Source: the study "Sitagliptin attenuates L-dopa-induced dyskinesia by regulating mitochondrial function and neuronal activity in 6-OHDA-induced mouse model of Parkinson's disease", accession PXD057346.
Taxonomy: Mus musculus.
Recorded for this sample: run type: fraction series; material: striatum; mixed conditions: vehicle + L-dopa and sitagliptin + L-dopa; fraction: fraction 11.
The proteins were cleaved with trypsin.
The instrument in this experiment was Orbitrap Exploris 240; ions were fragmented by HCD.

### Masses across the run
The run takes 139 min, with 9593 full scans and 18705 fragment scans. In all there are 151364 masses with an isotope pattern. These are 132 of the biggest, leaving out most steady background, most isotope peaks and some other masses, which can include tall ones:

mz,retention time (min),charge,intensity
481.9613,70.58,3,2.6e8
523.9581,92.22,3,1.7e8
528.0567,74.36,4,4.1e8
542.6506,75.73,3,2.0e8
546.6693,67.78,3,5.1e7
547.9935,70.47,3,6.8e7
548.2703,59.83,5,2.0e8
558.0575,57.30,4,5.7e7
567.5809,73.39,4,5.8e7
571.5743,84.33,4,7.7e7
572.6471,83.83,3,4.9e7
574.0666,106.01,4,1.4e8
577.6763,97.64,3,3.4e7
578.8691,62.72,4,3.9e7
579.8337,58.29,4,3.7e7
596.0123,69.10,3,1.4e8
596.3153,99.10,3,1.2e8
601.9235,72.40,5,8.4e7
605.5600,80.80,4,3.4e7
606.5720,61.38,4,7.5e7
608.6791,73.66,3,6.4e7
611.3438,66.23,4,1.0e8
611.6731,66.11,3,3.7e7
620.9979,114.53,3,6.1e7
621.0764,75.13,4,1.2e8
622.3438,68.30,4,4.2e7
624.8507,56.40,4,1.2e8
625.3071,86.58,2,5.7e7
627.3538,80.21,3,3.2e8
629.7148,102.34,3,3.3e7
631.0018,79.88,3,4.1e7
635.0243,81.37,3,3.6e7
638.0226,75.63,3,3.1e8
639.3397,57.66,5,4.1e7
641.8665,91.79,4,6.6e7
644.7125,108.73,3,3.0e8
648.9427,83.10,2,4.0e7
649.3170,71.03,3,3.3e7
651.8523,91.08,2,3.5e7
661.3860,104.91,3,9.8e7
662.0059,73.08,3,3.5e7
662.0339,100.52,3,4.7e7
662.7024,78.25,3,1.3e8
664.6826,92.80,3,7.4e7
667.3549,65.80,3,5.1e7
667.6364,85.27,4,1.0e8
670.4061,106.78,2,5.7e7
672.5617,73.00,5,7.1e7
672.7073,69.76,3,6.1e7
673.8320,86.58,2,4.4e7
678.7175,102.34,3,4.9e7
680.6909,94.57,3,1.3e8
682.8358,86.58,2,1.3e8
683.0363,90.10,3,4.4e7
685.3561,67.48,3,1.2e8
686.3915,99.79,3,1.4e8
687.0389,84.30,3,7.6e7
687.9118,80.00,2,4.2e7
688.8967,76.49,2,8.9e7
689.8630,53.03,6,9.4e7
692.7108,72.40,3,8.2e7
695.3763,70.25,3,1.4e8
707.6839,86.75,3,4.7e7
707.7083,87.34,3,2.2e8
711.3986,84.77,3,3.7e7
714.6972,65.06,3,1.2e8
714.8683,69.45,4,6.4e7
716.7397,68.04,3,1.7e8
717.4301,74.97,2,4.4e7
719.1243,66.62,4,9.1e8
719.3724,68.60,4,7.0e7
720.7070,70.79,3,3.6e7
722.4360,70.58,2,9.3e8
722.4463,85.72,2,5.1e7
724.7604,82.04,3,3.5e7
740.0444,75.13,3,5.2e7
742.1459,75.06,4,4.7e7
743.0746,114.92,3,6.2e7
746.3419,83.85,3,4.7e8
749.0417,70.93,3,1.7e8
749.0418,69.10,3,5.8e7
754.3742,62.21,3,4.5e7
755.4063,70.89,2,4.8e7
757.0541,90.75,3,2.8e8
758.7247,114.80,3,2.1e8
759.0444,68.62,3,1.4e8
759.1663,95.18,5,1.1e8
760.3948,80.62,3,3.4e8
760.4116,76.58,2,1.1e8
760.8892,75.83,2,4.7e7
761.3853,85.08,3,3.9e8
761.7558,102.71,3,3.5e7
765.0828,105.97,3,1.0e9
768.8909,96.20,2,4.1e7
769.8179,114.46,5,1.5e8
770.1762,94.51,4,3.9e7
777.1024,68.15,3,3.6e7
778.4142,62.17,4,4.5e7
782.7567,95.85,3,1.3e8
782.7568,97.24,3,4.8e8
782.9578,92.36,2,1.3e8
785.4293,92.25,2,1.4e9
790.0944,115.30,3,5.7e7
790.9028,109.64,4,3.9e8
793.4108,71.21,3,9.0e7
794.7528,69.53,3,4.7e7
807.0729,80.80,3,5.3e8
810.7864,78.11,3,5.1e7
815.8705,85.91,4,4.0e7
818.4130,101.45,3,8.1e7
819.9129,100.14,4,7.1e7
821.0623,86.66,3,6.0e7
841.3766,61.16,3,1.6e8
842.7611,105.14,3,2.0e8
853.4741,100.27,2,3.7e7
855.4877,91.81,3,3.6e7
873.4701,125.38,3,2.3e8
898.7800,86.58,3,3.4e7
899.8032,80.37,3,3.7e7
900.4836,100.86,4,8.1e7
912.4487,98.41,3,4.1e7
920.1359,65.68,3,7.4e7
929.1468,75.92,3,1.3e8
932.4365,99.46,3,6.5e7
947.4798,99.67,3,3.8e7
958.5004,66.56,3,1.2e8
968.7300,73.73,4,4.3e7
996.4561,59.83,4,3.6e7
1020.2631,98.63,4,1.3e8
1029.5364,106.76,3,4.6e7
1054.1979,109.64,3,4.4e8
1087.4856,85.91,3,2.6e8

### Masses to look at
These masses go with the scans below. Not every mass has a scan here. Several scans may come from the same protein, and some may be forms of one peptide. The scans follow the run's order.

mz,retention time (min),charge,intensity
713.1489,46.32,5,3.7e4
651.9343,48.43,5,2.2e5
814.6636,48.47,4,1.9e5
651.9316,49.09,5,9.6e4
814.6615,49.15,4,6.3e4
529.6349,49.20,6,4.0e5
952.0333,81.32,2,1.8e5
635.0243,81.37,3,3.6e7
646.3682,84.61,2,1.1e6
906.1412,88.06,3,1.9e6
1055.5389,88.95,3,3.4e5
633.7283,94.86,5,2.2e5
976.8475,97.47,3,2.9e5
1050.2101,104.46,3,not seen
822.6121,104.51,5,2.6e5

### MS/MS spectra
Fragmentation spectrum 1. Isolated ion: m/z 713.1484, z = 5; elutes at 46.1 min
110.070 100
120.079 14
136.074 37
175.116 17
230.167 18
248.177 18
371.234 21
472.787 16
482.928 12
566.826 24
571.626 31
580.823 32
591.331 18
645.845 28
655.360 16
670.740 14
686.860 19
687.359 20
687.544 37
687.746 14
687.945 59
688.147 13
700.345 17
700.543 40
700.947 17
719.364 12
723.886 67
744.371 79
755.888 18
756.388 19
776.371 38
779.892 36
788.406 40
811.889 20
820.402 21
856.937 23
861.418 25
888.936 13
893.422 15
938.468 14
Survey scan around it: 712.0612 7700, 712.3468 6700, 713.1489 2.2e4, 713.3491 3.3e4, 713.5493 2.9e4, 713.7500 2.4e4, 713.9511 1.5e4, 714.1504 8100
Ion assignments: [(110.070, "immonium H"), (136.074, "immonium Y"), (175.116, "y1+"), (230.167, "cleaved tag"), (371.234, "y3-CH4SO+"), (472.787, "b4++"), (580.823, "b6++"), (655.360, "y11-CH4SO++"), (687.359, "y11++"), (700.345, "precursor-CH4SO^5"), (700.543, "precursor-CH4SO^5 isotope"), (723.886, "y12-CH4SO++"), (755.888, "y12++"), (756.388, "y12++ isotope"), (776.371, "b9++"), (788.406, "y13-CH4SO++"), (811.889, "b10++"), (820.402, "y13++"), (856.937, "y14-CH4SO++"), (888.936, "y14++"), (893.422, "b11++")]
Putative peptide: (+229.16)-DK(+229.16)LESEM(+15.99)EDAYHEHQANLLRQDLM(+15.99)R (high)
Protein: Splicing factor, proline- and glutamine-rich (Sfpq, Q8VIJ6)

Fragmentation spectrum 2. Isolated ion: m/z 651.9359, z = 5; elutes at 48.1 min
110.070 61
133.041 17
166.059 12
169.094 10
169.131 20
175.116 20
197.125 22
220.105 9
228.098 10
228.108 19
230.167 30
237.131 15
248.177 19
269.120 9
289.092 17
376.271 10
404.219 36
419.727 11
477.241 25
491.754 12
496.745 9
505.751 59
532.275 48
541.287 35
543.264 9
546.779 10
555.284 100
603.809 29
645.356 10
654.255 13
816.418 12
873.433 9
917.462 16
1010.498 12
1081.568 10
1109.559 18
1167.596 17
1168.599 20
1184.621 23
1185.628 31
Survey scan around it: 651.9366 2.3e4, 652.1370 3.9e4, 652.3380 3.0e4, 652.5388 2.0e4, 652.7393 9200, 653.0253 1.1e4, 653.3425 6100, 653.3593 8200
Ion assignments: [(110.070, "immonium H"), (133.041, "immonium C(cam)"), (169.094, "int PA"), (169.131, "int VP-CO"), (175.116, "y1+"), (197.125, "int VP"), (230.167, "cleaved tag"), (237.131, "b2+"), (289.092, "int C(+57.02)Q"), (404.219, "y3+"), (419.727, "b5++"), (477.241, "b6++"), (496.745, "b7-H2O++"), (505.751, "b7++"), (532.275, "y4+"), (555.284, "b8++"), (603.809, "b9++"), (645.356, "y5+"), (816.418, "y7+"), (917.462, "y8+"), (1010.498, "b7+"), (1081.568, "a8+"), (1109.559, "b8+"), (1167.596, "y11-NH3+"), (1168.599, "y11-NH3+ isotope"), (1184.621, "y11+"), (1185.628, "y11+ isotope")]
Putative peptide: VHK(+229.16)EDDGVPVIC(+57.02)QVEHPAVTGNLQTQR (high)
Protein: Cell adhesion molecule 1 (Cadm1, Q8R5M8)

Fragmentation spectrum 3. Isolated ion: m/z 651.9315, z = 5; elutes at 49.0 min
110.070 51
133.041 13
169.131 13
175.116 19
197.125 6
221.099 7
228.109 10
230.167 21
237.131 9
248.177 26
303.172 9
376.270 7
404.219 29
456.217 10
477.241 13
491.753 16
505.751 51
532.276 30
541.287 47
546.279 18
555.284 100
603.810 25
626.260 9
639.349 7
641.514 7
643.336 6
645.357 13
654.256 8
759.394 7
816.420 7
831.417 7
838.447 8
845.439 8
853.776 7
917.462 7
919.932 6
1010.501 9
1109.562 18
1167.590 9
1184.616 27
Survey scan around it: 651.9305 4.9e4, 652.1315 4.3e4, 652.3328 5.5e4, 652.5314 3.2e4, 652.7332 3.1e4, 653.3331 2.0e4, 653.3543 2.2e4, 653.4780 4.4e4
Same precursor as scan 2. Recurring here: that scan's b9++, y1+, y3+, y4+, y5+, y7+, y8+ and y11+.
Ion assignments: [(110.070, "immonium H"), (133.041, "immonium C(cam)"), (169.131, "int VP-CO"), (175.116, "y1+"), (197.125, "int VP"), (230.167, "cleaved tag"), (237.131, "b2+"), (303.172, "y2+"), (404.219, "y3+"), (477.241, "b6++"), (505.751, "b7++"), (532.276, "y4+"), (546.279, "b8-H2O++"), (555.284, "b8++"), (603.810, "b9++"), (645.357, "y5+"), (759.394, "y6+"), (816.420, "y7+"), (838.447, "b5+"), (917.462, "y8+"), (1010.501, "b7+"), (1109.562, "b8+"), (1167.590, "y11-NH3+"), (1184.616, "y11+")]
Putative peptide: VHK(+229.16)EDDGVPVIC(+57.02)QVEHPAVTGNLQTQR (very high)
Protein: Cell adhesion molecule 1 (Cadm1, Q8R5M8)

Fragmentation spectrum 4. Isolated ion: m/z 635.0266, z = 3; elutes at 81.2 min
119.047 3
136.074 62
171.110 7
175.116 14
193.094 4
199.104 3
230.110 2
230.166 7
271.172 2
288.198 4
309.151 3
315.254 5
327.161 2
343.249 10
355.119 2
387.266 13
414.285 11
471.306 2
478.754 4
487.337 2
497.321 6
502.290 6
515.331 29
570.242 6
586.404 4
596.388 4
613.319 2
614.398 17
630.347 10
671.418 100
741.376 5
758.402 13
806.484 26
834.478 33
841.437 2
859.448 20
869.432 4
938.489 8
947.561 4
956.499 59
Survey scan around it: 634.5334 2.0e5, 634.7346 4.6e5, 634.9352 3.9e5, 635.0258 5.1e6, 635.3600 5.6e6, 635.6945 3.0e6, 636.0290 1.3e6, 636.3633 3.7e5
Ion assignments: [(136.074, "immonium Y"), (171.110, "int PT-CO"), (175.116, "y1+"), (199.104, "int PT"), (230.110, "int TQ"), (230.166, "cleaved tag"), (271.172, "y2-NH3+"), (288.198, "y2+"), (309.151, "int PTQ-H2O"), (315.254, "a1+"), (327.161, "int PTQ"), (343.249, "b1+"), (387.266, "y3+"), (414.285, "b2+"), (478.754, "y8++"), (487.337, "a3+"), (497.321, "b3-H2O+"), (502.290, "y4+"), (515.331, "b3+"), (570.242, "int PTQQD"), (586.404, "a4+"), (596.388, "b4-H2O+"), (613.319, "y5-NH3+"), (614.398, "b4+"), (630.347, "y5+"), (671.418, "b5+"), (741.376, "y6-NH3+"), (758.402, "y6+"), (806.484, "a6+"), (834.478, "b6+"), (841.437, "y7-H2O+"), (859.448, "y7+"), (938.489, "y8-H2O+"), (947.561, "b7+"), (956.499, "y8+")]
Putative peptide: (+229.16)-IATVGYLPTQQDVLR (very high)
Protein: Guanine nucleotide-binding protein subunit alpha-11 (Gna11, P21278)

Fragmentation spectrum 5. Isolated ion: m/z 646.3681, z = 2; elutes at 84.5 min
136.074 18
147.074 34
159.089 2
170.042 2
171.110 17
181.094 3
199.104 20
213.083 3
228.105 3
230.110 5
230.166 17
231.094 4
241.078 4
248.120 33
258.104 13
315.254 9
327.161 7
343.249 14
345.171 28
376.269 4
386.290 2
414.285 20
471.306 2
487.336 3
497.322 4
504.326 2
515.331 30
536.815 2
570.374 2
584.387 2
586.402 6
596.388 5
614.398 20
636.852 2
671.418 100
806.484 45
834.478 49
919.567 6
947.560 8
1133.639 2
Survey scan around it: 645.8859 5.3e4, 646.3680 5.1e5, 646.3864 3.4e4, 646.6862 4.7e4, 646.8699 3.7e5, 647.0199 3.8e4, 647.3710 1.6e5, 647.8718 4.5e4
Against scan 4, this peptide measures about 611.34 Da lighter. Recurring here: scan 4's b1+, b2+, b3+, b4+, b5+, b6+ and b7+. Shifted by that mass: that scan's y8+ to 345.171 (y3+ here).
Ion assignments: [(136.074, "immonium Y"), (147.074, "y1+"), (171.110, "int PT-CO"), (181.094, "int PT-H2O"), (199.104, "int PT"), (230.110, "y2-H2O+"), (230.166, "cleaved tag"), (231.094, "y2-NH3+"), (248.120, "y2+"), (315.254, "a1+"), (327.161, "y3-H2O+"), (343.249, "b1+"), (345.171, "y3+"), (386.290, "a2+"), (414.285, "b2+"), (487.336, "a3+"), (497.322, "b3-H2O+"), (515.331, "b3+"), (586.402, "a4+"), (596.388, "b4-H2O+"), (614.398, "b4+"), (671.418, "b5+"), (806.484, "a6+"), (834.478, "b6+"), (919.567, "a7+"), (947.560, "b7+")]
Putative peptide: (+229.16)-IATVGYLPTQ (very high)
Protein: Guanine nucleotide-binding protein subunit alpha-11 (Gna11, P21278)

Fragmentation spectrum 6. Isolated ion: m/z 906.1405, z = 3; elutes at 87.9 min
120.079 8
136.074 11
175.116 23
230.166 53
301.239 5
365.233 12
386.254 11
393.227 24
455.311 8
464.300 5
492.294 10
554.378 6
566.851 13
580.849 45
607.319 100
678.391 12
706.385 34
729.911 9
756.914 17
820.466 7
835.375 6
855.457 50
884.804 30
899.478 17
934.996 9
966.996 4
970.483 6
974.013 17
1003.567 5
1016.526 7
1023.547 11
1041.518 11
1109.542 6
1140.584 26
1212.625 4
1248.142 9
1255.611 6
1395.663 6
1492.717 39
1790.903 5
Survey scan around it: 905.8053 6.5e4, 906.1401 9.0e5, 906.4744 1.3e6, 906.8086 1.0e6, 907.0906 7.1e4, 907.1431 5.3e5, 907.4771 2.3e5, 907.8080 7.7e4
Ion assignments: [(120.079, "immonium F"), (136.074, "immonium Y"), (175.116, "y1+"), (230.166, "cleaved tag"), (365.233, "a1+"), (393.227, "b1+"), (455.311, "int PK(+229.16)"), (464.300, "a2+"), (492.294, "b2+"), (554.378, "int VPK(+229.16)"), (580.849, "b6++"), (607.319, "b3+"), (678.391, "a4+"), (706.385, "b4+"), (855.457, "y7+"), (884.804, "precursor-CH4SO+++"), (966.996, "b14++"), (970.483, "y8+"), (1041.518, "y9+"), (1140.584, "y10+"), (1255.611, "y11+"), (1395.663, "y13-CH4SO+"), (1492.717, "y14-CH4SO+")]
Putative peptide: (+229.16)-YVDVPK(+229.16)PGM(+15.99)DVADAYVTFVR (very high)
Protein: Calcium-dependent secretion activator 1 (Cadps, Q80TJ1)

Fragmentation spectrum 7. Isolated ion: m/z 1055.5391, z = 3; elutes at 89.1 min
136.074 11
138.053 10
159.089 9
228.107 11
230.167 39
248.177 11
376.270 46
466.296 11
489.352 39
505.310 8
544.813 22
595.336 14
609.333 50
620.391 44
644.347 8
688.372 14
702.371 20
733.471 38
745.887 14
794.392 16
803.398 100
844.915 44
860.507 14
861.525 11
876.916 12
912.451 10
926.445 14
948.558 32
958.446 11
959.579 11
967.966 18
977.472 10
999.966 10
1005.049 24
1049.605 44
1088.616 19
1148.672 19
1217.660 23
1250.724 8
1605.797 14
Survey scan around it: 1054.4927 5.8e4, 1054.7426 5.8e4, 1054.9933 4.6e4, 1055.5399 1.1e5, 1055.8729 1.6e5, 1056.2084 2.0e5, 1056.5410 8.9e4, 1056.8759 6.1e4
Ion assignments: [(136.074, "immonium Y"), (159.089, "immonium W"), (230.167, "cleaved tag"), (376.270, "y1+"), (489.352, "y2+"), (544.813, "b6++"), (609.333, "b7++"), (620.391, "y3+"), (702.371, "b8++"), (733.471, "y4+"), (745.887, "b9++"), (794.392, "b10-H2O++"), (803.398, "b10++"), (860.507, "b4+"), (861.525, "y5+"), (876.916, "b11++"), (948.558, "y6+"), (958.446, "b12++"), (959.579, "b5+"), (999.966, "b13-H2O++"), (1049.605, "y7+"), (1088.616, "b6+"), (1148.672, "y8+"), (1217.660, "b7+"), (1605.797, "b10+")]
Putative peptide: (+229.16)-GK(+229.16)SEVEEWSDM(+15.99)YTVTSQLMLK(+229.16) (very high)
Protein: Cell adhesion molecule 1 (Cadm1, Q8R5M8)

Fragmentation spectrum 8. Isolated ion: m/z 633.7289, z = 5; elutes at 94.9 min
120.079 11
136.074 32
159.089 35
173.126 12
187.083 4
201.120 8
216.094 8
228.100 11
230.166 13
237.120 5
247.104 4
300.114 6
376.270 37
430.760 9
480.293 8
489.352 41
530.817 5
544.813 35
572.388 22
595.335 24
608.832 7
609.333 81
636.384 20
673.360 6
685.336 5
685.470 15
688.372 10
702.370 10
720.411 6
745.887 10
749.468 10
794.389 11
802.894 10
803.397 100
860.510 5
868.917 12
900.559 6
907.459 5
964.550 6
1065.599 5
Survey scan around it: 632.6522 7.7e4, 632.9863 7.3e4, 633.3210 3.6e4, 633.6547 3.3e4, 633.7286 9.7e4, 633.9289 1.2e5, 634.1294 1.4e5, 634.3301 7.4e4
Same neutral mass as scan 7, at another charge, but 6 min later. A modification may sit on another residue here, which would move the fragments between the two sites. The peaks in common include that scan's b4+, b6++, b7++, b8++, b9++, b10++, y1+ and y2+.
Ion assignments: [(136.074, "immonium Y"), (159.089, "immonium W"), (173.126, "int TV-CO"), (201.120, "int TV"), (216.094, "int SQ"), (230.166, "cleaved tag"), (376.270, "y1+"), (430.760, "b4++"), (480.293, "b5++"), (489.352, "y2+"), (544.813, "b6++"), (572.388, "y3-CH4SO+"), (609.333, "b7++"), (636.384, "y3+"), (685.470, "y4-CH4SO+"), (702.370, "b8++"), (745.887, "b9++"), (749.468, "y4+"), (794.389, "b10-H2O++"), (803.397, "b10++"), (860.510, "b4+"), (868.917, "b11++"), (900.559, "y6-CH4SO+"), (964.550, "y6+"), (1065.599, "y7+")]
Putative peptide: (+229.16)-GK(+229.16)SEVEEWSDMYTVTSQLM(+15.99)LK(+229.16) (very high)
Protein: Cell adhesion molecule 1 (Cadm1, Q8R5M8)

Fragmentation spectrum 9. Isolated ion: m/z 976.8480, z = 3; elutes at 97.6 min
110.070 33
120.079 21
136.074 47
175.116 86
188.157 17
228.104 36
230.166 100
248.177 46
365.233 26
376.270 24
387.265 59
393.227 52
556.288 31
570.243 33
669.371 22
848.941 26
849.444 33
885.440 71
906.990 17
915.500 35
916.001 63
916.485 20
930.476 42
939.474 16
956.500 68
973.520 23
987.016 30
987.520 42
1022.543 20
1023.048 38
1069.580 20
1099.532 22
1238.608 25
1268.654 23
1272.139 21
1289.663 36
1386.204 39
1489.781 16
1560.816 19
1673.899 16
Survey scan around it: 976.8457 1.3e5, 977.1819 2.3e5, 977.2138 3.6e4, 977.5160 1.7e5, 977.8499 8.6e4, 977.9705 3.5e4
Relative to scan 4, the neutral mass is about 1025.46 Da heavier. Shared peaks include that scan's y1+, y3+ and y8+.
Ion assignments: [(136.074, "immonium Y"), (175.116, "y1+"), (230.166, "cleaved tag"), (365.233, "a1+"), (387.265, "y3+"), (393.227, "b1+"), (556.288, "b2+"), (570.243, "int PTQQD"), (669.371, "b3+"), (848.941, "b13++"), (849.444, "b13++ isotope"), (885.440, "b5+"), (906.990, "y16-NH3++"), (915.500, "y16++"), (916.001, "y16++ isotope"), (930.476, "b14++"), (939.474, "y8-NH3+"), (956.500, "y8+"), (987.016, "b15++"), (987.520, "b15++ isotope"), (1022.543, "y18++"), (1023.048, "y18++ isotope"), (1069.580, "y9+"), (1099.532, "b7+"), (1238.608, "b8-NH3+"), (1268.654, "y22++"), (1289.663, "y11+"), (1489.781, "y13+"), (1560.816, "y14+"), (1673.899, "y15+")]
Putative peptide: (+229.16)-YYLTDVDRIATVGYLPTQQDVLR (very high)
Protein: Guanine nucleotide-binding protein subunit alpha-11 (Gna11, P21278)

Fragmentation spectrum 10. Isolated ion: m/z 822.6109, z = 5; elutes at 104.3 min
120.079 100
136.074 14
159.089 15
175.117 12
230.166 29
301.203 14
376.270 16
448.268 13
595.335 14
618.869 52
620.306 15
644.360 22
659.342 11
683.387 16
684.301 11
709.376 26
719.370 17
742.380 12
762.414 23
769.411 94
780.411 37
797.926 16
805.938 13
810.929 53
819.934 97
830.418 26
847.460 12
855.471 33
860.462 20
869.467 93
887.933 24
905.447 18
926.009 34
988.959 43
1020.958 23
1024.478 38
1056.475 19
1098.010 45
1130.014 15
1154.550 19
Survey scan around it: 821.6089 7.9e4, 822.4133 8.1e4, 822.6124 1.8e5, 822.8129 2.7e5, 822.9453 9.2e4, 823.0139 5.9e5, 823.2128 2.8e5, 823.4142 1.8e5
Ion assignments: [(120.079, "immonium F"), (136.074, "immonium Y"), (159.089, "immonium W"), (175.117, "y1+"), (230.166, "cleaved tag"), (301.203, "b1+"), (448.268, "b2+"), (595.335, "b3+"), (618.869, "b7++"), (620.306, "y5-CH4SO+"), (659.342, "int K(+229.16)EGD"), (683.387, "b8++"), (684.301, "y5+"), (709.376, "b4+"), (719.370, "y6-CH4SO+"), (769.411, "b10++"), (780.411, "b5+"), (810.929, "b11-H2O++"), (819.934, "b11++"), (860.462, "b12-H2O++"), (869.467, "b12++"), (905.447, "y7-CH4SO+"), (926.009, "b13++"), (988.959, "y16-CH4SO++"), (1020.958, "y16++"), (1024.478, "y17-CH4SO++"), (1056.475, "y17++"), (1098.010, "y18-CH4SO++"), (1130.014, "y18++")]
Putative peptide: (+229.16)-AFFNAVK(+229.16)EGDTVIFASDDEQDRILWVQAM(+15.99)YR (very high)
Protein: Calcium-dependent secretion activator 1 (Cadps, Q80TJ1)

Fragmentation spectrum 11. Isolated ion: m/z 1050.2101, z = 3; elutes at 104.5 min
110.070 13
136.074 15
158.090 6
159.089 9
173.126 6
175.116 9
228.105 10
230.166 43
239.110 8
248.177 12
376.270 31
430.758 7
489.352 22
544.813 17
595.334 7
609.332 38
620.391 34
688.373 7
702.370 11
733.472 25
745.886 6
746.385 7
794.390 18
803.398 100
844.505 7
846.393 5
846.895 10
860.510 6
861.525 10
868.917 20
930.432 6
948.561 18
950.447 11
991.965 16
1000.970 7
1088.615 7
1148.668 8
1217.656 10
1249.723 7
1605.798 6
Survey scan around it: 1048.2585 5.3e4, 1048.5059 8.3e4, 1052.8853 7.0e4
Compared with scan 7, this peptide measures about 15.99 Da lighter. Recurring here: that scan's b10++, y1+, y2+, y3+, y4+, y5+, y6+ and y8+. Shifted by that mass, divided by the ion's charge: that scan's b11++ to 868.917, b12++ to 950.447.
Ion assignments: [(136.074, "immonium Y"), (159.089, "immonium W"), (230.166, "cleaved tag"), (376.270, "y1+"), (430.758, "b4++"), (489.352, "y2+"), (544.813, "b6++"), (609.332, "b7++"), (620.391, "y3+"), (702.370, "b8++"), (733.472, "y4+"), (745.886, "b9++"), (746.385, "b9++ isotope"), (794.390, "b10-H2O++"), (803.398, "b10++"), (844.505, "y5-NH3+"), (860.510, "b4+"), (861.525, "y5+"), (868.917, "b11++"), (948.561, "y6+"), (950.447, "b12++"), (991.965, "b13-H2O++"), (1000.970, "b13++"), (1088.615, "b6+"), (1148.668, "y8+"), (1217.656, "b7+"), (1249.723, "y9+"), (1605.798, "b10+")]
Putative peptide: (+229.16)-GK(+229.16)SEVEEWSDMYTVTSQLMLK(+229.16) (very high)
Protein: Cell adhesion molecule 1 (Cadm1, Q8R5M8)

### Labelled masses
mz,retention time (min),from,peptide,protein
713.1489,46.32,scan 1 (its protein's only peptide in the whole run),(+229.16)-DK(+229.16)LESEM(+15.99)EDAYHEHQANLLRQDLM(+15.99)R,Sfpq (rests on one peptide)
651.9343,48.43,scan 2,VHK(+229.16)EDDGVPVIC(+57.02)QVEHPAVTGNLQTQR,Cadm1
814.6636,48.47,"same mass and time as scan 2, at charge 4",VHK(+229.16)EDDGVPVIC(+57.02)QVEHPAVTGNLQTQR,Cadm1
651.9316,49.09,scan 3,VHK(+229.16)EDDGVPVIC(+57.02)QVEHPAVTGNLQTQR,Cadm1
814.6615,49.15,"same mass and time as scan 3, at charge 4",VHK(+229.16)EDDGVPVIC(+57.02)QVEHPAVTGNLQTQR,Cadm1
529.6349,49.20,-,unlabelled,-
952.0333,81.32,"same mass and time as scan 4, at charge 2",(+229.16)-IATVGYLPTQQDVLR,Gna11
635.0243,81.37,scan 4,(+229.16)-IATVGYLPTQQDVLR,Gna11
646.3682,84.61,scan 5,(+229.16)-IATVGYLPTQ,Gna11
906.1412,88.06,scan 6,(+229.16)-YVDVPK(+229.16)PGM(+15.99)DVADAYVTFVR,Cadps
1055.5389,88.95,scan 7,(+229.16)-GK(+229.16)SEVEEWSDM(+15.99)YTVTSQLMLK(+229.16),Cadm1
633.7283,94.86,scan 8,(+229.16)-GK(+229.16)SEVEEWSDMYTVTSQLM(+15.99)LK(+229.16),Cadm1
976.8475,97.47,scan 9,(+229.16)-YYLTDVDRIATVGYLPTQQDVLR,Gna11
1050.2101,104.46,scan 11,(+229.16)-GK(+229.16)SEVEEWSDMYTVTSQLMLK(+229.16),Cadm1
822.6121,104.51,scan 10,(+229.16)-AFFNAVK(+229.16)EGDTVIFASDDEQDRILWVQAM(+15.99)YR,Cadps

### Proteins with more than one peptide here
- Scans 2, 3, 7, 8 and 11: 2 peptides of Cell adhesion molecule 1 (Cadm1, Q8R5M8). These scans cover residues 191-238 of its 456 residues.
- Scans 4, 5 and 9: 3 peptides of Guanine nucleotide-binding protein subunit alpha-11 (Gna11, P21278). These scans cover residues 159-181 of its 359 residues.
- Scans 6 and 10: 2 peptides of Calcium-dependent secretion activator 1 (Cadps, Q80TJ1). These scans cover residues 589-619 and 1221-1240 of its 1355 residues.